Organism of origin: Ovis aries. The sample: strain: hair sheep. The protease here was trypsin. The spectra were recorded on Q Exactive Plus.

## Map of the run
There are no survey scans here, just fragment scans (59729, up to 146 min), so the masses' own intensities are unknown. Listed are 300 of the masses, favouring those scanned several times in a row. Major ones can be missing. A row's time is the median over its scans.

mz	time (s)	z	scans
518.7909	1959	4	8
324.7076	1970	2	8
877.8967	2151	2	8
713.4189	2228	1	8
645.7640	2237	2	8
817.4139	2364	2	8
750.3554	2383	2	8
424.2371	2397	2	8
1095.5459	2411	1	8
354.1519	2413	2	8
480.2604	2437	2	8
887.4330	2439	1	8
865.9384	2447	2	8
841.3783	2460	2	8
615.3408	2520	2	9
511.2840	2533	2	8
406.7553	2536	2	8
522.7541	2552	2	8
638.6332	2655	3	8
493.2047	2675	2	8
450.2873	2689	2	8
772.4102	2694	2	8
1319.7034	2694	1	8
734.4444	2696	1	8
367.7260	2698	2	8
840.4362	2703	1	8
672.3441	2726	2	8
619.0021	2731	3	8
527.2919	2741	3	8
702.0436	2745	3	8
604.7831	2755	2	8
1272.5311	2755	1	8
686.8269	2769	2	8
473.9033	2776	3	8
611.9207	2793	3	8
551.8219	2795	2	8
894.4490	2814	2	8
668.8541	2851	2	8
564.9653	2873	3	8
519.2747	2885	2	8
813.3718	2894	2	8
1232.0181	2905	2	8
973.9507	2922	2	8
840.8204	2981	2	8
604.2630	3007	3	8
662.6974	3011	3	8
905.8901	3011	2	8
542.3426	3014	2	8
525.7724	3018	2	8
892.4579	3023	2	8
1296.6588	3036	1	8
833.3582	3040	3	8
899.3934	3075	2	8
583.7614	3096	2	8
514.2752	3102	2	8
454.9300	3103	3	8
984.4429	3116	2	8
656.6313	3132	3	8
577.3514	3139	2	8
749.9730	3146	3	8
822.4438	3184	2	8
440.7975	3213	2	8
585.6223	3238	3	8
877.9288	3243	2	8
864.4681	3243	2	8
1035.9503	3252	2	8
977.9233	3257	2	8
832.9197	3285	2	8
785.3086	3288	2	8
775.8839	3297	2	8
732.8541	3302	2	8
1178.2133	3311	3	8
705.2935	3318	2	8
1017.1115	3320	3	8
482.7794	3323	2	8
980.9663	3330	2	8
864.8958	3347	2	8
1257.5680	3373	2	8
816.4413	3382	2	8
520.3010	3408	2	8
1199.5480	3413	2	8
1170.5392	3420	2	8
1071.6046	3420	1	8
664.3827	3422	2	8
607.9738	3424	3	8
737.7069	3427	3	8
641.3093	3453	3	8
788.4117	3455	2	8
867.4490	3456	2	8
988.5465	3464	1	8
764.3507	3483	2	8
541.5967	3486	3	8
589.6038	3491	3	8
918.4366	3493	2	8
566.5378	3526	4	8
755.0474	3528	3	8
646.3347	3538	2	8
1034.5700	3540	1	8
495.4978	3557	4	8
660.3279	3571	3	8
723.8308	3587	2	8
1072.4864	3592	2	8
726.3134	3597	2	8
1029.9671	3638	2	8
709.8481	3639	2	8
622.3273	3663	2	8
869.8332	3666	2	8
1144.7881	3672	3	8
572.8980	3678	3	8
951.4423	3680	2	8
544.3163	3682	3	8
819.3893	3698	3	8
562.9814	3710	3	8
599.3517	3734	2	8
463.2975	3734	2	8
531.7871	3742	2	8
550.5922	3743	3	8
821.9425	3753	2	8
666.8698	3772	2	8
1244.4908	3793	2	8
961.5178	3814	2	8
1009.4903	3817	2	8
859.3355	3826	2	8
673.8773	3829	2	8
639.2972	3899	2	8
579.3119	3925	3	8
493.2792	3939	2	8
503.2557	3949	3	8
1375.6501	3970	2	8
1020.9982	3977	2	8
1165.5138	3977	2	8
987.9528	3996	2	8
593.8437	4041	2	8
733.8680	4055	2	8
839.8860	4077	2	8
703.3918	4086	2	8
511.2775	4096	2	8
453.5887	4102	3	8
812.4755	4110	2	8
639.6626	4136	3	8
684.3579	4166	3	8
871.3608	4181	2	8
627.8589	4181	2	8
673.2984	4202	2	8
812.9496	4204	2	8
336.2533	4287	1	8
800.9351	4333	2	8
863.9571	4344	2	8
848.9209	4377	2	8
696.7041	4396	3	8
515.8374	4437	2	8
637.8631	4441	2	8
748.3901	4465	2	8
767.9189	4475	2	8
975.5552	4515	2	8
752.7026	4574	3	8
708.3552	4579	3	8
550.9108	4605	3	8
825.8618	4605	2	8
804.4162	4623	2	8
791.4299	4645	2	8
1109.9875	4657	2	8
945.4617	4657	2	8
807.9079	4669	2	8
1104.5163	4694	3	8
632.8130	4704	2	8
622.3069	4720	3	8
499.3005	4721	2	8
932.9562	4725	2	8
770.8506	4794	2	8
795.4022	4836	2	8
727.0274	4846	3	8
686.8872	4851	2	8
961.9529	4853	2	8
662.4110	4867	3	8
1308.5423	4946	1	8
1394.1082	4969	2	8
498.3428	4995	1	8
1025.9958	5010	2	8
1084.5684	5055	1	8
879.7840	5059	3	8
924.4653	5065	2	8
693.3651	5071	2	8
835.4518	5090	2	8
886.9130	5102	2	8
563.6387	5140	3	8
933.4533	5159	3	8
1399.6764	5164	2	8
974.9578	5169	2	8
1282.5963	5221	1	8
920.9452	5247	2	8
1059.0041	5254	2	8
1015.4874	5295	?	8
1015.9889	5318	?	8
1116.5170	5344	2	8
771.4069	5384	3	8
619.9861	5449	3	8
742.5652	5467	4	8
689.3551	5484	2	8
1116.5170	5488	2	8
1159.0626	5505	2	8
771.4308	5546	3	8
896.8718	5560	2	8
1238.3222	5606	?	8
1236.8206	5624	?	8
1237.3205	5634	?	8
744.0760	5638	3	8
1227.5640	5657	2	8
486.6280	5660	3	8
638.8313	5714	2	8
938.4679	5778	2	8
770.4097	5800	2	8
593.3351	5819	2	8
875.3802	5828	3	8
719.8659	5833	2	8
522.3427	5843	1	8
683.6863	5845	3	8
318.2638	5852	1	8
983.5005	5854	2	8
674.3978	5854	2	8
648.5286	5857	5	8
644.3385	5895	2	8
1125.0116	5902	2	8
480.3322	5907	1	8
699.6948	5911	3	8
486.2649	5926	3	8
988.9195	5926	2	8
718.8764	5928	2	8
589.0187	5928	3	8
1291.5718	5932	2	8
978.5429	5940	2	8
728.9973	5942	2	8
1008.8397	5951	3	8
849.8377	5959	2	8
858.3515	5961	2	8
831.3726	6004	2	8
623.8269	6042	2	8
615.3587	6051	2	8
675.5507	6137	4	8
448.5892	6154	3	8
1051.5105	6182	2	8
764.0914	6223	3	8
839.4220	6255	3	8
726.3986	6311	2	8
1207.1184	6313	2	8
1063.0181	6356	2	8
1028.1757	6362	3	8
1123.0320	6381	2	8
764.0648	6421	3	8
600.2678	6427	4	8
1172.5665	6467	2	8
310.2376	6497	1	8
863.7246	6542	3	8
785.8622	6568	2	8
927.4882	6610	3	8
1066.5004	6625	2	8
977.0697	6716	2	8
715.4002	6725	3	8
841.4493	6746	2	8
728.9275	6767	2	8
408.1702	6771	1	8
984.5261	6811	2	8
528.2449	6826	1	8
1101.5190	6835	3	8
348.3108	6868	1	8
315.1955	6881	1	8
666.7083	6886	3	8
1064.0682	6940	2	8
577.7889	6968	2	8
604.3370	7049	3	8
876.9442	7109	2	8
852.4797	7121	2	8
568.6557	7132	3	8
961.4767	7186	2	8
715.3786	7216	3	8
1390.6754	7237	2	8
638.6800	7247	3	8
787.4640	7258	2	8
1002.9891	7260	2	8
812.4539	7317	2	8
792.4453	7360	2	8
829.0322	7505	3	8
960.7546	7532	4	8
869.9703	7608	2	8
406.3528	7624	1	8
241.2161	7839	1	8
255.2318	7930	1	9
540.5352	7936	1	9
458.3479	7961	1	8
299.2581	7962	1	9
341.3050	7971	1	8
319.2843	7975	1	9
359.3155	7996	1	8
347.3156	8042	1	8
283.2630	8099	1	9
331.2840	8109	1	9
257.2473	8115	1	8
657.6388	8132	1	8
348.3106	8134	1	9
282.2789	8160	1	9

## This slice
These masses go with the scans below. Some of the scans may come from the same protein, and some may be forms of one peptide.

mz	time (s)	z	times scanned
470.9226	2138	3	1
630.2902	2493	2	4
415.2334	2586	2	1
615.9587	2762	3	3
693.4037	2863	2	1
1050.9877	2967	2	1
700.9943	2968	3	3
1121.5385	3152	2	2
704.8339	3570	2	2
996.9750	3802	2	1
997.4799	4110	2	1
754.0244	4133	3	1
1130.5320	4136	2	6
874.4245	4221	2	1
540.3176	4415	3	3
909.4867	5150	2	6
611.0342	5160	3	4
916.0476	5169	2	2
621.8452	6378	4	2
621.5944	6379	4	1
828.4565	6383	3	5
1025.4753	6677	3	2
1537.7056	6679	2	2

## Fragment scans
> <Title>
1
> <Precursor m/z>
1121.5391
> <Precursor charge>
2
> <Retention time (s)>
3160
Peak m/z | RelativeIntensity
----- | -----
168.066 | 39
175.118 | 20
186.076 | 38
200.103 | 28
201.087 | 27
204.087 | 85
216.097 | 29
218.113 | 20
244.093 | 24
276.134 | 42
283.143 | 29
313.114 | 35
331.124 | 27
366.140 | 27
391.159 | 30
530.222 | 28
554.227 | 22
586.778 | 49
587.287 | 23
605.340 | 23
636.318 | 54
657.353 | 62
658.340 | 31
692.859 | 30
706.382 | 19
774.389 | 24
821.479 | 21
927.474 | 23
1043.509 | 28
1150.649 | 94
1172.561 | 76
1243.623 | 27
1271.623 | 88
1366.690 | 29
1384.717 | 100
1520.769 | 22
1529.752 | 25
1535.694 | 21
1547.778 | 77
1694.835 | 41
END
Putative IDs:
1) KPEHLTSSYEVLYFQDSQA 99%
From: Uncharacterized protein (LOC101111242, A0AC11CFU8)
Peak assignments:
  218.113 y2
  605.340 b5
  706.382 b6
  1043.509 b9
  1172.561 b10
  586.778 b10(2+)
  1271.623 b11
  636.318 b11(2+)
  1384.717 b12
  692.859 b12(2+)
  1547.778 b13
  774.389 b13(2+)
  1694.835 b14
  200.103 y2-H2O
  201.087 y2-NH3
  530.222 y5-H2O
  1366.690 b12-H2O
  1529.752 b13-H2O
  1243.623 a11
  216.097 internal SQ
  244.093 internal QD
  276.134 internal FQ
  313.114 internal QDS-H2O
  331.124 internal QDS
  391.159 internal FQD
  554.227 internal YFQD

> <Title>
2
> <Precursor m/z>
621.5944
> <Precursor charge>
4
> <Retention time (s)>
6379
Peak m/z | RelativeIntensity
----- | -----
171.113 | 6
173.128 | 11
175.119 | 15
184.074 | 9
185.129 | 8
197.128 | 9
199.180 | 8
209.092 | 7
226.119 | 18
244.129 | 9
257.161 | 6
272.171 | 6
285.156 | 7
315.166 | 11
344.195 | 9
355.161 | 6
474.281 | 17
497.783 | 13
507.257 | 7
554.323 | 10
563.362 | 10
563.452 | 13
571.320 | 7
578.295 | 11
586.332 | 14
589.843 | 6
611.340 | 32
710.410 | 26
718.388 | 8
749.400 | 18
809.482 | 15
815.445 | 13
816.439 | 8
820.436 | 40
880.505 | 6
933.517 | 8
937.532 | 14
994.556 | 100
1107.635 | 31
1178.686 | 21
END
Putative IDs:
1) NKPVFYALEGSVAIGGAVVHWLR 99%
From: Glycerol kinase 2 (GK2, A0AC11B6S9)
Peak assignments:
  175.119 y1
  474.281 y3
  611.340 y4
  710.410 y5
  809.482 y6
  880.505 y7
  937.532 y8
  994.556 y9
  497.783 y9(2+)
  1107.635 y10
  554.323 y10(2+)
  1178.686 y11
  589.843 y11(2+)
  586.332 b5
  749.400 b6
  820.436 b7
  933.517 b8
  226.119 b2-NH3
  285.156 b5-NH3(2+)
  171.113 internal VA
  185.129 internal AL
  197.128 internal PV
  244.129 internal GSV
  315.166 internal GSVA
  344.195 internal PVF
  507.257 internal PVFY
  578.295 internal PVFYA

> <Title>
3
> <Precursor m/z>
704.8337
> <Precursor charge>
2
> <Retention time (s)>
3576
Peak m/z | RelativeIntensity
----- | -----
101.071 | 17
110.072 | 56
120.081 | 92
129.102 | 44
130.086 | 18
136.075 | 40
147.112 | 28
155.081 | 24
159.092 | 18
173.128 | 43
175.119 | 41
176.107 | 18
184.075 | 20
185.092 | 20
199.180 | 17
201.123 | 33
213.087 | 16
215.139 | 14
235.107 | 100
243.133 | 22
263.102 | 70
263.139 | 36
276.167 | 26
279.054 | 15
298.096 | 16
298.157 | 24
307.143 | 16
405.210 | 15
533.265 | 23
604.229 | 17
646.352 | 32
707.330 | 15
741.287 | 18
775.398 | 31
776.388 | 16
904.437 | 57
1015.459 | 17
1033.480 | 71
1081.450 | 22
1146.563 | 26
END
Putative IDs:
1) DFLEEELQETR 99%
From: Uncharacterized protein (JEQ12_018806, A0A836A1D1)
Peak assignments:
  175.119 y1
  276.167 y2
  405.210 y3
  533.265 y4
  646.352 y5
  775.398 y6
  904.437 y7
  1033.480 y8
  1146.563 y9
  263.102 b2
  235.107 a2
  215.139 internal LE-CO
  243.133 internal LE
  101.071 Q immonium
  120.081 F immonium

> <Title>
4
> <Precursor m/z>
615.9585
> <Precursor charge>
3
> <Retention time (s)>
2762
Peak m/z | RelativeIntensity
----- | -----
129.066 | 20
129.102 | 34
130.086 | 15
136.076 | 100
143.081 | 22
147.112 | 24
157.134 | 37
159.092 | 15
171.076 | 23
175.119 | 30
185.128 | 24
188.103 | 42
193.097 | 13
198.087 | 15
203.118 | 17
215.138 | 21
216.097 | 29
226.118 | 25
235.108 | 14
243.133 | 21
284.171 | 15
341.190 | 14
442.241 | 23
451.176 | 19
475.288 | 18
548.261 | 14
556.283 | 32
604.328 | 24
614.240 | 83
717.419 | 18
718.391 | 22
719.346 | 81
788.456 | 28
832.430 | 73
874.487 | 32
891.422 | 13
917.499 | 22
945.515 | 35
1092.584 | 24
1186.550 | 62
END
Putative IDs:
1) NTYGTGC[+57.0215]FLLYNTGHK 99%
From: Glycerol kinase 2 (GK2, A0AC11B6S9)
Peak assignments:
  147.112 y1
  284.171 y2
  341.190 y3
  442.241 y4
  556.283 y5
  719.346 y6
  832.430 y7
  945.515 y8
  1092.584 y9
  216.097 b2
  129.102 y1-H2O
  130.086 y1-NH3
  198.087 b2-H2O
  188.103 a2
  136.076 Y immonium

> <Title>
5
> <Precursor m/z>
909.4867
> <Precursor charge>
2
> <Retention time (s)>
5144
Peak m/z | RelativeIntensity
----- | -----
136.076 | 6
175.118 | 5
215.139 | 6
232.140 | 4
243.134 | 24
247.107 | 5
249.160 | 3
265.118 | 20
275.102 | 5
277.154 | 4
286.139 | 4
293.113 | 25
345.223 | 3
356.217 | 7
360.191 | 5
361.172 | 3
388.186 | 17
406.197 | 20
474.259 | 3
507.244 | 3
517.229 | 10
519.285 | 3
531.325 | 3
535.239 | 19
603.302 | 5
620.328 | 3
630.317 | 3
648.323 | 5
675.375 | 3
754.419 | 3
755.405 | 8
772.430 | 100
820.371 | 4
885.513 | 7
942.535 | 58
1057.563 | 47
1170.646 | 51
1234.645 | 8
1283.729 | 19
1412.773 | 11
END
Putative IDs:
1) EYLEIIDGLPGSSVLGR 99%
From: Uncharacterized protein (LOC101111242, A0AC11CFU8)
Peak assignments:
  175.118 y1
  232.140 y2
  345.223 y3
  531.325 y5
  675.375 y7
  772.430 y8
  885.513 y9
  942.535 y10
  1057.563 y11
  1170.646 y12
  1283.729 y13
  1412.773 y14
  293.113 b2
  406.197 b3
  535.239 b4
  648.323 b5
  754.419 y8-H2O
  755.405 y8-NH3
  275.102 b2-H2O
  388.186 b3-H2O
  517.229 b4-H2O
  630.317 b5-H2O
  265.118 a2
  507.244 a4
  620.328 a5
  215.139 internal LE-CO
  243.134 internal LE
  249.160 internal YL-CO
  277.154 internal YL
  286.139 internal IDG
  356.217 internal LEI
  136.076 Y immonium

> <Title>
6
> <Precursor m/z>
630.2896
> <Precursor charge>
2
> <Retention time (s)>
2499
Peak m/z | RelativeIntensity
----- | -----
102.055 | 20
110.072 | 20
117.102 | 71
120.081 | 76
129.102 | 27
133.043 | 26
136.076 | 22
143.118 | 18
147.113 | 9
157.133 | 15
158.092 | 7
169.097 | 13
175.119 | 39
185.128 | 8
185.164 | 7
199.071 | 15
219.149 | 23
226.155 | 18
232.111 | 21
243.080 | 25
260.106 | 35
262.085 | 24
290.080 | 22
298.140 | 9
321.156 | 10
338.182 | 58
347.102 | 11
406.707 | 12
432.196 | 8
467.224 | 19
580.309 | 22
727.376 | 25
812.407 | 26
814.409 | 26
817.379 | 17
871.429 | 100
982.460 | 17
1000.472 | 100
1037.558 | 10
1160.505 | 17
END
Putative IDs:
1) VC[+57.0215]EGSFLEYR 99%
From: Uncharacterized protein (LOC101111242, A0AC11CFU8)
Peak assignments:
  175.119 y1
  338.182 y2
  467.224 y3
  580.309 y4
  727.376 y5
  814.409 y6
  871.429 y7
  1000.472 y8
  1160.505 y9
  260.106 b2
  158.092 y1-NH3
  321.156 y2-NH3
  982.460 y8-H2O
  232.111 a2
  262.085 internal C[+57.0215]E-CO
  290.080 internal C[+57.0215]E
  347.102 internal C[+57.0215]EG
  102.055 E immonium
  120.081 F immonium
  133.043 C(cam) immonium
  136.076 Y immonium

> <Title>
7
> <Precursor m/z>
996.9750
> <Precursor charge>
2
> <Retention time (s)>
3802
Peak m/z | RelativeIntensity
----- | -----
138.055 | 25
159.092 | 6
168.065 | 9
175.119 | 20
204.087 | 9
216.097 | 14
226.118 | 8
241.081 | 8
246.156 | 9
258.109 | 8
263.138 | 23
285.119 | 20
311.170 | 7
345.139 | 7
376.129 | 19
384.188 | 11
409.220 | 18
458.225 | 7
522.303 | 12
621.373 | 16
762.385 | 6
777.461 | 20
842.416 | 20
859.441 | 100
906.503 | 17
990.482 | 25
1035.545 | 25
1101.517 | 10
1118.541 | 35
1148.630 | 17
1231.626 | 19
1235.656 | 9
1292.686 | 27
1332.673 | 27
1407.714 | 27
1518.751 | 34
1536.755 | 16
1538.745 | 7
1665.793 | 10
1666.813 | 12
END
Putative IDs:
1) TNC[+57.0215]VWTIQMPPQYQAR 98%
From: Uncharacterized protein (LOC101111242, A0AC11CFU8)
Peak assignments:
  175.119 y1
  246.156 y2
  762.385 y6
  859.441 y7
  990.482 y8
  1118.541 y9
  1231.626 y10
  1332.673 y11
  1518.751 y12
  216.097 b2
  376.129 b3
  842.416 y7-NH3
  1101.517 y9-NH3
  226.118 internal PQ
  159.092 W immonium

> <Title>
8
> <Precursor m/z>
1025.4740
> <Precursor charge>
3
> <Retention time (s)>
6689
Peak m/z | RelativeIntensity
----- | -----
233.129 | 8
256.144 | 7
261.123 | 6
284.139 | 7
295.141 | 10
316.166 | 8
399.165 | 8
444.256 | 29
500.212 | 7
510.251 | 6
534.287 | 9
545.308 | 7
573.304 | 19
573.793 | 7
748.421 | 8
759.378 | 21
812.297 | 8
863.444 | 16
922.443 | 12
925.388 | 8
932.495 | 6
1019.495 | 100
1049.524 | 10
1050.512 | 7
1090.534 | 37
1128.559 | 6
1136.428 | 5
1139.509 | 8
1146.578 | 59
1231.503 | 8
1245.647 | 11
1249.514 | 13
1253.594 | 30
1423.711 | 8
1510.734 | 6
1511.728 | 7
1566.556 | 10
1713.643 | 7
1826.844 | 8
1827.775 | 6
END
Putative IDs:
1) EAGTSYGC[+57.0215]YFIPAFSGLYAPYWEPTAR 90%
From: Glycerol kinase 2 (GK2, A0AC11B6S9)
Peak assignments:
  444.256 y4
  573.304 y5
  759.378 y6
  922.443 y7
  1019.495 y8
  510.251 y8(2+)
  1090.534 y9
  1253.594 y10
  1423.711 y12
  1510.734 y13
  1136.428 b10
  1249.514 b11
  1231.503 b11-H2O
  233.129 internal PY-CO
  261.123 internal PY
  316.166 internal PAF
  1511.728 y13 isotope

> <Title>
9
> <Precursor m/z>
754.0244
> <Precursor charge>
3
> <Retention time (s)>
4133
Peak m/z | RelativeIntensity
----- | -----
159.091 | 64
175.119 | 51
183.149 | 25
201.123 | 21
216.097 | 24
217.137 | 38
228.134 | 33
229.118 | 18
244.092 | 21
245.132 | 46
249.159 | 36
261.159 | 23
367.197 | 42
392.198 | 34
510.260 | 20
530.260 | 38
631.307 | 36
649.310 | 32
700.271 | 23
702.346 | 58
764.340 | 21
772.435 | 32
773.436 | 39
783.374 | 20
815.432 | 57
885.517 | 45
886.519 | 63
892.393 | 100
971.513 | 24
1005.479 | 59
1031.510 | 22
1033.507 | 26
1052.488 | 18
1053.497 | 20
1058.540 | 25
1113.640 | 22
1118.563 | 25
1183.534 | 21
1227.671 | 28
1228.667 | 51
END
Putative IDs:
1) NTNC[+57.0215]GGILNEESGVIATYYGK 90%
From: Uncharacterized protein (LOC101111242, A0AC11CFU8)
Peak assignments:
  367.197 y3
  530.260 y4
  631.307 y5
  702.346 y6
  815.432 y7
  971.513 y9
  1058.540 y10
  216.097 b2
  700.271 b7-NH3
  228.134 internal GGI

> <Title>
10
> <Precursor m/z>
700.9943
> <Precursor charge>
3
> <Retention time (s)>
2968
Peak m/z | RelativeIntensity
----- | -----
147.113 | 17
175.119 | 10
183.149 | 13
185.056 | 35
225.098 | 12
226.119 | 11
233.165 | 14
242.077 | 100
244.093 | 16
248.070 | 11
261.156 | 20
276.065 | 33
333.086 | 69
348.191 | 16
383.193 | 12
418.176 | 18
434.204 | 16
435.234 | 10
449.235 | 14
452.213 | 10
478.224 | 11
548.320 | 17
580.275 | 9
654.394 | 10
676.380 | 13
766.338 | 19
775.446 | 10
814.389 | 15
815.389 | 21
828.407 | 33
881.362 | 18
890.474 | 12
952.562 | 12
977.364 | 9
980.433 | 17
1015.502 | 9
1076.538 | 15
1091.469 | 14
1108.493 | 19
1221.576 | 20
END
Putative IDs:
1) DC[+57.0215]GIPLSHLQVDGEMTSNK 99%
From: Glycerol kinase 2 (GK2, A0AC11B6S9)
Peak assignments:
  147.113 y1
  261.156 y2
  348.191 y3
  449.235 y4
  580.275 y5
  766.338 y7
  881.362 y8
  980.433 y9
  1108.493 y10
  1221.576 y11
  828.407 y15(2+)
  276.065 b2
  333.086 b3
  1091.469 y10-NH3
  248.070 a2
  225.098 internal SH
  435.234 internal PLSH
  548.320 internal PLSHL
  676.380 internal PLSHLQ

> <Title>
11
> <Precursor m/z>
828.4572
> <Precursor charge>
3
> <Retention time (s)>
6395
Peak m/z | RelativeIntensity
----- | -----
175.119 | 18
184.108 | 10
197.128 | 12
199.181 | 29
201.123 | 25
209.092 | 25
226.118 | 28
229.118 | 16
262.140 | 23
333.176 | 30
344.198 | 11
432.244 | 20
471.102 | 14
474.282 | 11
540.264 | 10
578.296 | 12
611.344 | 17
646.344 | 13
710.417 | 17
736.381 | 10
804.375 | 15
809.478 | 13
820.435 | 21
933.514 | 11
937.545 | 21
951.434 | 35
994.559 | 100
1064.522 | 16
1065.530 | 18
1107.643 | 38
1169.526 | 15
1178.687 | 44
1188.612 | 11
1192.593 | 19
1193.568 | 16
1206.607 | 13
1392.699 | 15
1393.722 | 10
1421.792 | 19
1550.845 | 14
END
The same neutral mass as scan 2, in a different charge state and at about the same time. Shared peaks include that scan's y3, y4, y5, y6, y8, y9, y10 and y11.
Putative IDs:
1) NKPVFYALEGSVAIGGAVVHWLR 99%
From: Glycerol kinase 2 (GK2, A0AC11B6S9)
Peak assignments:
  175.119 y1
  474.282 y3
  611.344 y4
  710.417 y5
  809.478 y6
  937.545 y8
  994.559 y9
  1107.643 y10
  1178.687 y11
  1421.792 y14
  1550.845 y15
  820.435 b7
  933.514 b8
  1206.607 b11
  432.244 y7-NH3(2+)
  226.118 b2-NH3
  1188.612 b11-H2O
  197.128 internal PV
  344.198 internal PVF
  578.296 internal PVFYA

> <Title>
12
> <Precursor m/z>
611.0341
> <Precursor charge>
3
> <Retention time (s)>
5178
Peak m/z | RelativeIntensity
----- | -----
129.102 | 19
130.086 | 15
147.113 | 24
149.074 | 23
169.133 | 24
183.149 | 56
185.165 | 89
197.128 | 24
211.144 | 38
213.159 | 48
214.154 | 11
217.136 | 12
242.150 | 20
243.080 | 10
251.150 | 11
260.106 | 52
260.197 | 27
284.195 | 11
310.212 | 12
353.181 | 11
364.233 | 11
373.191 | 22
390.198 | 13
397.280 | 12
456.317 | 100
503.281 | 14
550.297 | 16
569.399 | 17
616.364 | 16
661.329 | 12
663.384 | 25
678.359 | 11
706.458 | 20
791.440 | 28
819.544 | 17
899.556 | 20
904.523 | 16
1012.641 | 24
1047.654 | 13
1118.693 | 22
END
Putative IDs:
1) VLMQLQADILHIPVIK 99%
From: Glycerol kinase 2 (GK2, A0AC11B6S9)
Peak assignments:
  147.113 y1
  260.197 y2
  456.317 y4
  569.399 y5
  706.458 y6
  819.544 y7
  1047.654 y9
  1118.693 y10
  213.159 b2
  129.102 y1-H2O
  130.086 y1-NH3
  185.165 a2
  169.133 internal PV-CO
  183.149 internal IP-CO
  197.128 internal PV
  211.144 internal IP
  214.154 internal QL-CO
  242.150 internal QL
  251.150 internal LH
  260.106 internal MQ
  310.212 internal IPV
  364.233 internal ILH
  373.191 internal LMQ

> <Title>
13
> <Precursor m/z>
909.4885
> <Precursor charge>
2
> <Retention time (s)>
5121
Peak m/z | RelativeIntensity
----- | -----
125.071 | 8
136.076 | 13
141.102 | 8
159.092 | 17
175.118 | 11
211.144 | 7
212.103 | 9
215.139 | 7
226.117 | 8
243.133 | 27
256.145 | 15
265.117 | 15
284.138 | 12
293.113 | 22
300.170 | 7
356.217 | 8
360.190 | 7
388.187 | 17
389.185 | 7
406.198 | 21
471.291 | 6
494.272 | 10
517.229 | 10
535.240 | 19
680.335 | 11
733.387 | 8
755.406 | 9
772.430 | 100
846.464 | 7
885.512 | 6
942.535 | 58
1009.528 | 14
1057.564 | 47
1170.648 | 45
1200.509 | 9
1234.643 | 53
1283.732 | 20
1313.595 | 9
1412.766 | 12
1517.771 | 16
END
The same precursor as scan 5 and at about the same time. Shared peaks include that scan's y1, y8, y9, y10, y11, y12, y13 and y14.
Putative IDs:
1) EYLEIIDGLPGSSVLGR 99%
From: Uncharacterized protein (LOC101111242, A0AC11CFU8)
Peak assignments:
  175.118 y1
  772.430 y8
  885.512 y9
  942.535 y10
  1057.564 y11
  1170.648 y12
  1283.732 y13
  1412.766 y14
  293.113 b2
  406.198 b3
  535.240 b4
  755.406 y8-NH3
  388.187 b3-H2O
  517.229 b4-H2O
  265.117 a2
  211.144 internal LP
  215.139 internal LE-CO
  243.133 internal LE
  356.217 internal LEI
  136.076 Y immonium

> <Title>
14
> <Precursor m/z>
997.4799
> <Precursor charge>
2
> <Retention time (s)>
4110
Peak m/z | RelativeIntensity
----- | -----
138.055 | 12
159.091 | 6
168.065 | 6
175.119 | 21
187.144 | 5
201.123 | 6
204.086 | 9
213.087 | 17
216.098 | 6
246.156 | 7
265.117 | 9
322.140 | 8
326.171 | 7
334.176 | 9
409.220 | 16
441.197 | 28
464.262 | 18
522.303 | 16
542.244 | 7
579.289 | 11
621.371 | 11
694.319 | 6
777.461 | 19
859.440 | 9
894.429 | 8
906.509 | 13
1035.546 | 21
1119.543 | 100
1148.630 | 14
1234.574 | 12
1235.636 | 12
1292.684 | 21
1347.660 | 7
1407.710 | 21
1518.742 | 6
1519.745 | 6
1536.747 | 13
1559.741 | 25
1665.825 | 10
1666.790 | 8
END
Putative IDs:
1) LSQEEDGSLEEGVVIYAR 90%
From: Putative WW-binding domain-containing protein (JEQ12_000823, A0A836AP73)
Peak assignments:
  175.119 y1
  246.156 y2
  409.220 y3
  522.303 y4
  621.371 y5
  777.461 y7
  906.509 y8
  1035.546 y9
  1148.630 y10
  1292.684 y12
  1407.710 y13
  1536.747 y14
  201.123 b2
  1518.742 y14-H2O
  441.197 b4-NH3
  216.098 internal SQ
  1519.745 y14-H2O isotope

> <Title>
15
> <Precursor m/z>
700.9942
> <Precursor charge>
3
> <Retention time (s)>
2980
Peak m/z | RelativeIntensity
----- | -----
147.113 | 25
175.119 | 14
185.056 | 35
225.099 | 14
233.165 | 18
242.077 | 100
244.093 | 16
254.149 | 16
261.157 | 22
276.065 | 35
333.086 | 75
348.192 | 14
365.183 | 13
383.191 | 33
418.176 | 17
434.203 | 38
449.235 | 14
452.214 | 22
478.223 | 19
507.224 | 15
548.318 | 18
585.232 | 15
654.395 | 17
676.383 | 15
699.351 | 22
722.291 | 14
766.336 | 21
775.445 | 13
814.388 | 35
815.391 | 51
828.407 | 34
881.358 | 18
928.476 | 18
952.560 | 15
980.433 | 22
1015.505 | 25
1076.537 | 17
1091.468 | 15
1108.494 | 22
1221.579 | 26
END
The same precursor as scan 10 and at about the same time. Shared peaks include that scan's y3, y4, y7, y8, y9, y10, y11 and y15(2+).
Putative IDs:
1) DC[+57.0215]GIPLSHLQVDGEMTSNK 99%
From: Glycerol kinase 2 (GK2, A0AC11B6S9)
Peak assignments:
  147.113 y1
  261.157 y2
  348.192 y3
  449.235 y4
  766.336 y7
  881.358 y8
  980.433 y9
  1108.494 y10
  1221.579 y11
  828.407 y15(2+)
  276.065 b2
  333.086 b3
  1091.468 y10-NH3
  548.318 internal PLSHL

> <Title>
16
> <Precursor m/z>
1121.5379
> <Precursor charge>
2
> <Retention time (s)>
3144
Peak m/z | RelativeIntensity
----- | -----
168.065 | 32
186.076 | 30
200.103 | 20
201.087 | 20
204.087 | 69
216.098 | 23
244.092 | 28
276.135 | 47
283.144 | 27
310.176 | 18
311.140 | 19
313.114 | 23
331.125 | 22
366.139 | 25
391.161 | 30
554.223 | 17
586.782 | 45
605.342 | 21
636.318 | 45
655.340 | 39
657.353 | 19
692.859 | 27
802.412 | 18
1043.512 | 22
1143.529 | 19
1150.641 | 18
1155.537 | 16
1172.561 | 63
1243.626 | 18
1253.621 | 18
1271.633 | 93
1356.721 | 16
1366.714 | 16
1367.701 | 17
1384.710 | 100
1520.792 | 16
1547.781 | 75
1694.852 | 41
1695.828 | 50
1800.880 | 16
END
The same precursor as scan 1 and at about the same time. Shared peaks include scan 1's b10, b10(2+), b11, b11(2+), b12, b12(2+), b13 and b14.
Putative IDs:
1) KPEHLTSSYEVLYFQDSQA 90%
From: Uncharacterized protein (LOC101111242, A0AC11CFU8)
Peak assignments:
  605.342 b5
  1043.512 b9
  1172.561 b10
  586.782 b10(2+)
  1271.633 b11
  636.318 b11(2+)
  1384.710 b12
  692.859 b12(2+)
  1547.781 b13
  1694.852 b14
  200.103 y2-H2O
  201.087 y2-NH3
  1155.537 b10-NH3
  1253.621 b11-H2O
  1366.714 b12-H2O
  1367.701 b12-NH3
  1243.626 a11
  1356.721 a12
  216.098 internal SQ
  244.092 internal QD
  276.135 internal FQ
  283.144 internal YF-CO
  311.140 internal YF
  313.114 internal QDS-H2O
  331.125 internal QDS
  391.161 internal FQD
  554.223 internal YFQD

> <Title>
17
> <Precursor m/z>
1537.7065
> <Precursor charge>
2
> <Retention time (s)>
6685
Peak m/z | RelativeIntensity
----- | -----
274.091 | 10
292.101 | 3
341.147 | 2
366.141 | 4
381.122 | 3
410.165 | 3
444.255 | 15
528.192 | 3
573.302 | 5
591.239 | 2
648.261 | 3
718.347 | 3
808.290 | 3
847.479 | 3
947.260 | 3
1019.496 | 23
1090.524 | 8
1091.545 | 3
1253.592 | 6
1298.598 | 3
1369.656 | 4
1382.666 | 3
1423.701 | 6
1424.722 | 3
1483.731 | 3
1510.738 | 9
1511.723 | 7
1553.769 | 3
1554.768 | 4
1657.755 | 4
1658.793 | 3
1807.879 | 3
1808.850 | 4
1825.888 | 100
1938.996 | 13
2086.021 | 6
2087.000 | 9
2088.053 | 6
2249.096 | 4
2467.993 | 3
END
The same neutral mass as scan 8, in a different charge state and at about the same time. The peaks in common include that scan's y4, y5, y8, y9, y10, y12 and y13.
Putative IDs:
1) EAGTSYGC[+57.0215]YFIPAFSGLYAPYWEPTAR 90%
From: Glycerol kinase 2 (GK2, A0AC11B6S9)
Peak assignments:
  444.255 y4
  573.302 y5
  1019.496 y8
  1090.524 y9
  1253.592 y10
  1423.701 y12
  1510.738 y13
  1825.888 y16
  1938.996 y17
  2086.021 y18
  2249.096 y19
  1807.879 y16-H2O
  1808.850 y16-NH3
  341.147 b4-H2O
  591.239 b6-H2O
  648.261 b7-H2O
  808.290 b8-H2O
  381.122 internal YGC[+57.0215]
  528.192 internal GC[+57.0215]YF

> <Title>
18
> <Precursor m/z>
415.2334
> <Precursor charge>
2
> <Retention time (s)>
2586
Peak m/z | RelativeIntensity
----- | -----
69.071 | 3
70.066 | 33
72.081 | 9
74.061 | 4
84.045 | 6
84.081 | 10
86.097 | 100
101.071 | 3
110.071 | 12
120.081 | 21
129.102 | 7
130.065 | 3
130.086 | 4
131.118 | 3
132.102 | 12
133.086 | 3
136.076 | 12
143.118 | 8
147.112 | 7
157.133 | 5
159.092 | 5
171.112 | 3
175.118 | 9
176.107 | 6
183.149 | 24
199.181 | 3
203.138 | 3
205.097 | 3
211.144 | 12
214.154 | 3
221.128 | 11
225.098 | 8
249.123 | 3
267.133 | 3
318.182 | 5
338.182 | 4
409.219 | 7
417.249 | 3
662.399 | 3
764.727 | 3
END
Putative IDs:
1) SHIAFAAL 65%
From: Glycerol kinase 2 (GK2, A0AC11B6S9), if the peptide is right
Peak assignments:
  132.102 y1
  203.138 y2
  225.098 b2
  338.182 b3
  409.219 b4
  86.097 L/I immonium
  110.071 H immonium
  120.081 F immonium

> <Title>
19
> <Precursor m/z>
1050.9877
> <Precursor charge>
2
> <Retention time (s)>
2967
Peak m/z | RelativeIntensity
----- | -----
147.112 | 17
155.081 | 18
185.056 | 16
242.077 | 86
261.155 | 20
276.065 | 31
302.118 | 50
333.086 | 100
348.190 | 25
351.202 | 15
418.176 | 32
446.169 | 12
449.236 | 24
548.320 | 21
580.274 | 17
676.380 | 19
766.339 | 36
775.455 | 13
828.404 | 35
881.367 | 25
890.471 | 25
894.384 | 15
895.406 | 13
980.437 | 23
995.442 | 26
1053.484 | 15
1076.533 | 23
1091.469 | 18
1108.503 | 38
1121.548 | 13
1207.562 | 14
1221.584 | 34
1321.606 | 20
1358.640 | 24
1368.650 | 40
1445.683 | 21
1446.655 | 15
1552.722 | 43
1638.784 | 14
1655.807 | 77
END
Same neutral mass as scan 15, at another charge and at about the same time. The peaks in common include that scan's y3, y4, y7, y8, y9, y10, y11 and y15(2+).
Putative IDs:
1) DC[+57.0215]GIPLSHLQVDGEMTSNK 99%
From: Glycerol kinase 2 (GK2, A0AC11B6S9)
Peak assignments:
  147.112 y1
  261.155 y2
  348.190 y3
  449.236 y4
  580.274 y5
  766.339 y7
  881.367 y8
  980.437 y9
  1108.503 y10
  1221.584 y11
  1358.640 y12
  1445.683 y13
  1655.807 y15
  828.404 y15(2+)
  276.065 b2
  333.086 b3
  446.169 b4
  1121.548 b10
  1091.469 y10-NH3
  1638.784 y15-NH3
  418.176 a4
  548.320 internal PLSHL
  676.380 internal PLSHLQ

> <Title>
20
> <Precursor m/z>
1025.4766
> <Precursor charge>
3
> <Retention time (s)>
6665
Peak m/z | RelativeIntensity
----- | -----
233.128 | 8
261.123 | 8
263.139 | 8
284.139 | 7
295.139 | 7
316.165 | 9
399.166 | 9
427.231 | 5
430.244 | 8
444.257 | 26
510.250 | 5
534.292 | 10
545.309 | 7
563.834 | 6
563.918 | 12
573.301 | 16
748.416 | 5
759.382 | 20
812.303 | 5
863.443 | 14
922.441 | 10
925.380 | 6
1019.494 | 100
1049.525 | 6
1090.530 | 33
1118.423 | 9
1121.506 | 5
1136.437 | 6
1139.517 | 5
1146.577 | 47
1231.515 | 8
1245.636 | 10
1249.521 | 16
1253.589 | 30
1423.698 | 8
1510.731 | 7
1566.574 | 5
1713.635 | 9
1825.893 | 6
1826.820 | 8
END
The same precursor as scan 8 and at about the same time. Shared peaks include scan 8's y6, y7, y8, y8(2+), y9, y10, y12 and y13.
Putative IDs:
1) EAGTSYGC[+57.0215]YFIPAFSGLYAPYWEPTAR 90%
From: Glycerol kinase 2 (GK2, A0AC11B6S9)
Peak assignments:
  444.257 y4
  573.301 y5
  759.382 y6
  922.441 y7
  1019.494 y8
  510.250 y8(2+)
  1090.530 y9
  1253.589 y10
  1423.698 y12
  1510.731 y13
  1825.893 y16
  1136.437 b10
  1249.521 b11
  427.231 y4-NH3
  1118.423 b10-H2O
  1231.515 b11-H2O
  233.128 internal PY-CO
  261.123 internal PY
  316.165 internal PAF

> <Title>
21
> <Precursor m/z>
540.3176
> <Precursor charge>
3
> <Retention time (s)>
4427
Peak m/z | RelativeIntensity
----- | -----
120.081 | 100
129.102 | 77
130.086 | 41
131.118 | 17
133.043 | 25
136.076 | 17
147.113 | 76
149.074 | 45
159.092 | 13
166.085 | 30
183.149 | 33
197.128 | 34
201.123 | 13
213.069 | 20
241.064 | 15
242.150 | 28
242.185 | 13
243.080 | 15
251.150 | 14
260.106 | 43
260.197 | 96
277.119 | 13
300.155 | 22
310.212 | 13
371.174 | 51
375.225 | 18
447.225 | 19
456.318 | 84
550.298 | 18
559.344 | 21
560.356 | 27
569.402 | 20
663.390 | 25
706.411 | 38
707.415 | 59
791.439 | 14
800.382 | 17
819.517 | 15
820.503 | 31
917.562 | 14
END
Against scan 12, this peptide measures about 212.15 Da lighter. The peaks in common include scan 12's y1, y2, y4 and y5.
Putative IDs:
1) MQLQADILHIPVIK 90%
From: Glycerol kinase 2 (GK2, A0AC11B6S9)
Peak assignments:
  147.113 y1
  260.197 y2
  456.318 y4
  569.402 y5
  260.106 b2
  129.102 y1-H2O
  130.086 y1-NH3
  242.185 y2-H2O
  243.080 b2-NH3
  300.155 internal ADI
  310.212 internal IPV

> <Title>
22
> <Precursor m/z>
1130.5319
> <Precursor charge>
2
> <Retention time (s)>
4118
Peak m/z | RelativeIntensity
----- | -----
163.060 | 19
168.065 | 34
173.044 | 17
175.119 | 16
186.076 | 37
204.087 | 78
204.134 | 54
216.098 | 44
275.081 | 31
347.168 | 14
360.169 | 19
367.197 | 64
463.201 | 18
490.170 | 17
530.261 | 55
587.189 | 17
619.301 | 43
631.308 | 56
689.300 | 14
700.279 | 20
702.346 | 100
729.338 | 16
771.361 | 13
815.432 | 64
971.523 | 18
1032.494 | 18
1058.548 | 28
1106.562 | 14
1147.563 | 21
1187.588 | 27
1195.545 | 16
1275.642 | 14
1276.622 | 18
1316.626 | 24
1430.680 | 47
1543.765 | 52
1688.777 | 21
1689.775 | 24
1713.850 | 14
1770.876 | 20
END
Same neutral mass as scan 9, at another charge and at about the same time. Recurring here: that scan's b2, y3, y4, y5, y6, y7, y9 and y10.
Putative IDs:
1) NTNC[+57.0215]GGILNEESGVIATYYGK 99%
From: Uncharacterized protein (LOC101111242, A0AC11CFU8)
Peak assignments:
  204.134 y2
  367.197 y3
  530.261 y4
  631.308 y5
  702.346 y6
  815.432 y7
  971.523 y9
  1058.548 y10
  1187.588 y11
  1316.626 y12
  1430.680 y13
  1543.765 y14
  1713.850 y16
  1770.876 y17
  216.098 b2
  490.170 b4
  587.189 b6-NH3
  700.279 b7-NH3
  275.081 internal NC[+57.0215]

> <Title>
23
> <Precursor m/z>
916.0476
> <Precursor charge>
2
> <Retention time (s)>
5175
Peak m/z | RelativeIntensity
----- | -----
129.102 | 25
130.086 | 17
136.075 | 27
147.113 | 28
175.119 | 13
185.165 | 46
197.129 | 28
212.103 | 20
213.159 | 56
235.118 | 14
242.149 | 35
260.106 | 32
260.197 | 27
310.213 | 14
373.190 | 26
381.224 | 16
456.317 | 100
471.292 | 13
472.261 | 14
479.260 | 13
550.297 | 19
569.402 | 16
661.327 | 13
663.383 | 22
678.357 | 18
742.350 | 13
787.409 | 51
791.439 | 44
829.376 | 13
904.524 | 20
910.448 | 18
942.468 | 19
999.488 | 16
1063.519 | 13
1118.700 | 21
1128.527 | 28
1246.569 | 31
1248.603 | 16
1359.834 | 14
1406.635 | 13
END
The same neutral mass as scan 12, in a different charge state and at about the same time. Recurring here: scan 12's b2, y1, y2, y4, y5 and y10.
Putative IDs:
1) VLMQLQADILHIPVIK 90%
From: Glycerol kinase 2 (GK2, A0AC11B6S9)
Peak assignments:
  147.113 y1
  260.197 y2
  456.317 y4
  569.402 y5
  1118.700 y10
  1359.834 y12
  213.159 b2
  472.261 b4
  129.102 y1-H2O
  130.086 y1-NH3
  185.165 a2
  310.213 internal IPV
  373.190 internal LMQ
  479.260 internal DILH

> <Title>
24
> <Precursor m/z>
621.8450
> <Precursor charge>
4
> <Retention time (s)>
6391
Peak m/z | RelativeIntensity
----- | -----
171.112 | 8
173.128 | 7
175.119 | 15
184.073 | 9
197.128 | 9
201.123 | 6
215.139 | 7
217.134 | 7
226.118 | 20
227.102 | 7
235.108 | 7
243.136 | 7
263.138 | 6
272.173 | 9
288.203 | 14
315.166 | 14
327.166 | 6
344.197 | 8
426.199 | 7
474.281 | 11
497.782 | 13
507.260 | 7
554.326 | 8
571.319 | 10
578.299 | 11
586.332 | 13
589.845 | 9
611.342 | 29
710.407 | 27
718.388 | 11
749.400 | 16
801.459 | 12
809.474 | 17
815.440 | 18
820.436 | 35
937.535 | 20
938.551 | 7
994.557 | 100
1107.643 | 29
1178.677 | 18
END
Putative IDs:
1) NKPVFYALEGSVAIGGAVVHWLR as its M+1 isotope 99%
From: Glycerol kinase 2 (GK2, A0AC11B6S9)
Peak assignments:
  175.119 y1
  288.203 y2
  474.281 y3
  611.342 y4
  710.407 y5
  809.474 y6
  937.535 y8
  994.557 y9
  497.782 y9(2+)
  1107.643 y10
  554.326 y10(2+)
  1178.677 y11
  589.845 y11(2+)
  586.332 b5
  749.400 b6
  820.436 b7
  226.118 b2-NH3
  171.112 internal VA
  197.128 internal PV
  215.139 internal LE-CO
  235.108 internal YA
  243.136 internal LE
  315.166 internal GSVA
  344.197 internal PVF
  507.260 internal PVFY
  578.299 internal PVFYA

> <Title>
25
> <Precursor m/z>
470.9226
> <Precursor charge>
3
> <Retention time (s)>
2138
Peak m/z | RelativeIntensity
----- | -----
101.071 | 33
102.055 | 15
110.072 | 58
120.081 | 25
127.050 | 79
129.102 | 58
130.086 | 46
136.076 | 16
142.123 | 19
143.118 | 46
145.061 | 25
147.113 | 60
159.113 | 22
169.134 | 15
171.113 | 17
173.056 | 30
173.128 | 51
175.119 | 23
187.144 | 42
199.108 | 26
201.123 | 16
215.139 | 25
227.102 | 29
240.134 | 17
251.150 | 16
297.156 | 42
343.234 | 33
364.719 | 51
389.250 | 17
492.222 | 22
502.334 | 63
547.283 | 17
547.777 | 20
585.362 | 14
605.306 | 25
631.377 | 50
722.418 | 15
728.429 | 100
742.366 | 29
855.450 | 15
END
Putative IDs:
1) VSIQQLHLNC[+57.0215]AK 90%
From: Uncharacterized protein (LOC101111242, A0AC11CFU8)
Peak assignments:
  147.113 y1
  492.222 y4
  605.306 y5
  742.366 y6
  855.450 y7
  129.102 y1-H2O
  130.086 y1-NH3
  201.123 y2-NH3
  547.777 y9-NH3(2+)
  159.113 a2
  101.071 Q immonium
  110.072 H immonium
Likely interfering peptide: ITPELLTR (2+), giving y1 175.119, b2 215.139, y3 389.250, y4 502.334, y5 631.377, y6 728.429

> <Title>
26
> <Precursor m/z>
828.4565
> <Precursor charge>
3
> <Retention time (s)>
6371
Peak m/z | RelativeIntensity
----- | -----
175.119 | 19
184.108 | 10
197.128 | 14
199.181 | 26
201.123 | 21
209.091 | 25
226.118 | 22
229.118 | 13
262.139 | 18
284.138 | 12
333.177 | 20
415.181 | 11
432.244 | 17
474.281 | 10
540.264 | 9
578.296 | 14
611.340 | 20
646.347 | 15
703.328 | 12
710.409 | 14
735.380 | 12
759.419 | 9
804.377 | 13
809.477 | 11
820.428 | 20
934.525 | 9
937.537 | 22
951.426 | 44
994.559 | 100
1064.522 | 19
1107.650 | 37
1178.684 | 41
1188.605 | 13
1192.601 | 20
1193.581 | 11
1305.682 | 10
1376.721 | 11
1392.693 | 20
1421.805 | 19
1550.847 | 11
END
The same neutral mass as scan 2, at another charge and at about the same time. Shared peaks include scan 2's y3, y4, y5, y6, y8, y9, y10 and y11.
Putative IDs:
1) NKPVFYALEGSVAIGGAVVHWLR 99%
From: Glycerol kinase 2 (GK2, A0AC11B6S9)
Peak assignments:
  175.119 y1
  474.281 y3
  611.340 y4
  710.409 y5
  809.477 y6
  937.537 y8
  994.559 y9
  1107.650 y10
  1178.684 y11
  1421.805 y14
  1550.847 y15
  820.428 b7
  1305.682 b12
  1376.721 b13
  432.244 y7-NH3(2+)
  226.118 b2-NH3
  1188.605 b11-H2O
  197.128 internal PV
  578.296 internal PVFYA

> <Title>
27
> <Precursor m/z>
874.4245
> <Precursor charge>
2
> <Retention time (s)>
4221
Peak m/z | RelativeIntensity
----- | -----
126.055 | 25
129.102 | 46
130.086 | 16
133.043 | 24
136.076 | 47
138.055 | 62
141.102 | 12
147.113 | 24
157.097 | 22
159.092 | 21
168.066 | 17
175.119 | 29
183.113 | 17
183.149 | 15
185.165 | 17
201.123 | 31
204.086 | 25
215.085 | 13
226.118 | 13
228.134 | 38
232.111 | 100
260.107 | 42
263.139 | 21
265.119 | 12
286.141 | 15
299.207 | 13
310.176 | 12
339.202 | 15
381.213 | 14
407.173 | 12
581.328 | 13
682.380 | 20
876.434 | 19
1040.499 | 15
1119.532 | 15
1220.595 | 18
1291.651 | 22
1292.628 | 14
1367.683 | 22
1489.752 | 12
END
Putative IDs:
1) C[+57.0215]VFSEC[+57.0215]GLLTTVAYK 99%
From: Glycerol kinase 2 (GK2, A0AC11B6S9)
Peak assignments:
  147.113 y1
  310.176 y2
  381.213 y3
  581.328 y5
  682.380 y6
  260.107 b2
  407.173 b3
  129.102 y1-H2O
  130.086 y1-NH3
  133.043 a1
  232.111 a2
  136.076 Y immonium

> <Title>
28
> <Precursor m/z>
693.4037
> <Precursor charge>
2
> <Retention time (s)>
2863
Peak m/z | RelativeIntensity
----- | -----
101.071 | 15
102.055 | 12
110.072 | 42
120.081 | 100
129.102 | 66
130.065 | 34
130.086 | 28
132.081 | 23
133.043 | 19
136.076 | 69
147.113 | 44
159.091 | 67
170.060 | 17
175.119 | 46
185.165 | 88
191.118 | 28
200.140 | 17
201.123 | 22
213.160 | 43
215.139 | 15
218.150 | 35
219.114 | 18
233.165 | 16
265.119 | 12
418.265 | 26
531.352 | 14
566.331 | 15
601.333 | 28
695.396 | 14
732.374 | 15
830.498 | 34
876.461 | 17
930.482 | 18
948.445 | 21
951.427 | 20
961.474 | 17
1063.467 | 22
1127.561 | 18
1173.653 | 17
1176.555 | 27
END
Putative IDs:
1) LVNTQGELLSIAK 99%
From: Uncharacterized protein (JEQ12_018806, A0A836A1D1)
Peak assignments:
  147.113 y1
  218.150 y2
  418.265 y4
  531.352 y5
  830.498 y8
  1173.653 y11
  213.160 b2
  129.102 y1-H2O
  130.086 y1-NH3
  200.140 y2-H2O
  201.123 y2-NH3
  185.165 a2
  101.071 Q immonium
  102.055 E immonium

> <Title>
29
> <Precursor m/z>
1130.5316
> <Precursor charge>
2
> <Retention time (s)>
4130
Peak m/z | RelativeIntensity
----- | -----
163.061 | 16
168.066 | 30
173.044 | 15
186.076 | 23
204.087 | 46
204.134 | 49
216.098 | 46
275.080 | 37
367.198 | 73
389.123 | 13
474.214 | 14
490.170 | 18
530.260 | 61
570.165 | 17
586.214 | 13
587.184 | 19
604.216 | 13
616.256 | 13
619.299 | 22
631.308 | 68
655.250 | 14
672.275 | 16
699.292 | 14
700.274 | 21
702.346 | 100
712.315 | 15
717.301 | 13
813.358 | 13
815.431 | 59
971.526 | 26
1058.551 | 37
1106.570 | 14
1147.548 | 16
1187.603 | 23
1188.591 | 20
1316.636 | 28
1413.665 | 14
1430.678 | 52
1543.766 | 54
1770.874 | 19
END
Same precursor as scan 22 and at about the same time. The peaks in common include scan 22's y6, y7, y9, y10, y11, y12, y13 and y14.
Putative IDs:
1) NTNC[+57.0215]GGILNEESGVIATYYGK 99%
From: Uncharacterized protein (LOC101111242, A0AC11CFU8)
Peak assignments:
  204.134 y2
  367.198 y3
  530.260 y4
  631.308 y5
  702.346 y6
  815.431 y7
  971.526 y9
  1058.551 y10
  1187.603 y11
  1316.636 y12
  1430.678 y13
  1543.766 y14
  216.098 b2
  490.170 b4
  604.216 b6
  717.301 b7
  1413.665 y13-NH3
  587.184 b6-NH3
  699.292 b7-H2O
  700.274 b7-NH3
  813.358 b8-NH3
  275.080 internal NC[+57.0215]
  389.123 internal NC[+57.0215]GG

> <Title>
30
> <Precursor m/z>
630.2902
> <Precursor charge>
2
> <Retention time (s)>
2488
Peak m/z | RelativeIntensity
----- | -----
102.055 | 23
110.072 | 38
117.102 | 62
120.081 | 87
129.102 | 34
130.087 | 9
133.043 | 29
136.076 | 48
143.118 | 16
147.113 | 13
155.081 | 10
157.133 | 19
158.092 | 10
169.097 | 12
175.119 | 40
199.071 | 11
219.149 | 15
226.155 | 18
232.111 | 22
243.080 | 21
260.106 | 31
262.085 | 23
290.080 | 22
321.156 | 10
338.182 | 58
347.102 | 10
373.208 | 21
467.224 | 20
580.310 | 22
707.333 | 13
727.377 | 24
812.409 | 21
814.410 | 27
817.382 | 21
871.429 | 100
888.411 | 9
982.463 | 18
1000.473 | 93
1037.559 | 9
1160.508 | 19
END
Same precursor as scan 6 and at about the same time. Recurring here: that scan's y2, y3, y4, y5, y6, y7, y8 and y9.
Putative IDs:
1) VC[+57.0215]EGSFLEYR 99%
From: Uncharacterized protein (LOC101111242, A0AC11CFU8)
Peak assignments:
  175.119 y1
  338.182 y2
  467.224 y3
  580.310 y4
  727.377 y5
  814.410 y6
  871.429 y7
  1000.473 y8
  1160.508 y9
  260.106 b2
  158.092 y1-NH3
  321.156 y2-NH3
  982.463 y8-H2O
  232.111 a2
  262.085 internal C[+57.0215]E-CO
  290.080 internal C[+57.0215]E
  347.102 internal C[+57.0215]EG
  102.055 E immonium
  120.081 F immonium
  133.043 C(cam) immonium
  136.076 Y immonium

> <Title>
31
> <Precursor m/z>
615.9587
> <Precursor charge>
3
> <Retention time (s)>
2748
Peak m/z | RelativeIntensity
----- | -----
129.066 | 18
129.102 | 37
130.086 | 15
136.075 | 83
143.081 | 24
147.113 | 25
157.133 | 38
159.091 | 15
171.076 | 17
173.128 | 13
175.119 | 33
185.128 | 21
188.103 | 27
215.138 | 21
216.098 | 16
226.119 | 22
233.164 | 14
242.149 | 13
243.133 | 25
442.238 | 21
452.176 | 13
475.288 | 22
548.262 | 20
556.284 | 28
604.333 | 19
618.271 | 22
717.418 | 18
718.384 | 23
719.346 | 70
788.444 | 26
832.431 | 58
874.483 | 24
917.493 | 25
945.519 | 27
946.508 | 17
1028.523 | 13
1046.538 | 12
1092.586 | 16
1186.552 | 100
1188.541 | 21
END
The same precursor as scan 4 and at about the same time. The peaks in common include scan 4's b2, y1, y4, y5, y6, y7, y8 and y9.
Putative IDs:
1) NTYGTGC[+57.0215]FLLYNTGHK 99%
From: Glycerol kinase 2 (GK2, A0AC11B6S9)
Peak assignments:
  147.113 y1
  442.238 y4
  556.284 y5
  719.346 y6
  832.431 y7
  945.519 y8
  1092.586 y9
  216.098 b2
  129.102 y1-H2O
  130.086 y1-NH3
  188.103 a2
  136.075 Y immonium

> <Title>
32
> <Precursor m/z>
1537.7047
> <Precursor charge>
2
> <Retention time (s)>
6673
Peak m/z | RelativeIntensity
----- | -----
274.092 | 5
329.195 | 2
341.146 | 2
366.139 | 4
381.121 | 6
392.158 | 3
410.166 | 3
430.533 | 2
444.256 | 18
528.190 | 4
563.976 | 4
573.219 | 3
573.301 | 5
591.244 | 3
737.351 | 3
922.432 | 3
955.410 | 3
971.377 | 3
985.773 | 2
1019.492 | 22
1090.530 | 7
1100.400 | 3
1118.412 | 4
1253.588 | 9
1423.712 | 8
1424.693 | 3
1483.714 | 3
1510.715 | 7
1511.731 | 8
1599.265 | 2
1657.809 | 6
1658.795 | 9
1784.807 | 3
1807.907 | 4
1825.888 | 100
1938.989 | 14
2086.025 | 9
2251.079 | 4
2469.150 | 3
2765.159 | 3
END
Same precursor as scan 17 and at about the same time. The peaks in common include scan 17's y8, y9, y10, y12, y13, y16, y17 and y18.
Putative IDs:
1) EAGTSYGC[+57.0215]YFIPAFSGLYAPYWEPTAR 90%
From: Glycerol kinase 2 (GK2, A0AC11B6S9)
Peak assignments:
  444.256 y4
  573.301 y5
  922.432 y7
  1019.492 y8
  1090.530 y9
  1253.588 y10
  1423.712 y12
  1510.715 y13
  1657.809 y14
  1825.888 y16
  1938.989 y17
  2086.025 y18
  329.195 y3-H2O
  1807.907 y16-H2O
  341.146 b4-H2O
  591.244 b6-H2O
  1118.412 b10-H2O
  381.121 internal YGC[+57.0215]
  528.190 internal GC[+57.0215]YF
  1511.731 y13 isotope

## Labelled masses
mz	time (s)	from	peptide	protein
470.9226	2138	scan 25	VSIQQLHLNC[+57.0215]AK	Uncharacterized protein (A0AC11CFU8)
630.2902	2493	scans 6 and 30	VC[+57.0215]EGSFLEYR	Uncharacterized protein (A0AC11CFU8)
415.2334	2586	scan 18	SHIAFAAL (uncertain)	GK2, if the peptide is right
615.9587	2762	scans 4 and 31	NTYGTGC[+57.0215]FLLYNTGHK	GK2
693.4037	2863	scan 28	LVNTQGELLSIAK	Uncharacterized protein (A0A836A1D1)
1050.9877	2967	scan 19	DC[+57.0215]GIPLSHLQVDGEMTSNK	GK2
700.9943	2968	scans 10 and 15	DC[+57.0215]GIPLSHLQVDGEMTSNK	GK2
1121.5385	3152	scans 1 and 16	KPEHLTSSYEVLYFQDSQA	Uncharacterized protein (A0AC11CFU8)
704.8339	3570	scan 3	DFLEEELQETR	Uncharacterized protein (A0A836A1D1)
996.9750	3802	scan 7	TNC[+57.0215]VWTIQMPPQYQAR	Uncharacterized protein (A0AC11CFU8)
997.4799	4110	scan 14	LSQEEDGSLEEGVVIYAR	Putative WW-binding domain-containing protein (A0A836AP73)
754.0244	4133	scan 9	NTNC[+57.0215]GGILNEESGVIATYYGK	Uncharacterized protein (A0AC11CFU8)
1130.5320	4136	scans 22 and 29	NTNC[+57.0215]GGILNEESGVIATYYGK	Uncharacterized protein (A0AC11CFU8)
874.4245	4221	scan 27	C[+57.0215]VFSEC[+57.0215]GLLTTVAYK	GK2
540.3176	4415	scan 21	MQLQADILHIPVIK	GK2
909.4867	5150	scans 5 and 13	EYLEIIDGLPGSSVLGR	Uncharacterized protein (A0AC11CFU8)
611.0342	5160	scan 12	VLMQLQADILHIPVIK	GK2
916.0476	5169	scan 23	VLMQLQADILHIPVIK	GK2
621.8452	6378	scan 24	NKPVFYALEGSVAIGGAVVHWLR as its M+1 isotope	GK2
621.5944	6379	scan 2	NKPVFYALEGSVAIGGAVVHWLR	GK2
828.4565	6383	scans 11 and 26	NKPVFYALEGSVAIGGAVVHWLR	GK2
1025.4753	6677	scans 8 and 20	EAGTSYGC[+57.0215]YFIPAFSGLYAPYWEPTAR	GK2
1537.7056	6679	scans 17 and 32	EAGTSYGC[+57.0215]YFIPAFSGLYAPYWEPTAR	GK2

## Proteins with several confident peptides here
- Scans 1, 5, 6, 7, 9, 13, 16, 22, 25, 29 and 30: 6 peptides of Uncharacterized protein (LOC101111242, A0AC11CFU8). These scans cover residues 27-47, 49-103 and 116-134 of its 134 residues.
- Scans 2, 4, 8, 10, 11, 12, 15, 17, 19, 20, 21, 23, 24, 26, 27, 31 and 32: 7 peptides of Glycerol kinase 2 (GK2, A0AC11B6S9). These scans cover residues 277-307, 311-333, 351-377 and 414-448 of its 554 residues. Scan 18 may belong here too.
- Scans 3 and 28: 2 peptides of Uncharacterized protein (JEQ12_018806, A0A836A1D1). These scans cover residues 292-304 and 314-324 of its 367 residues.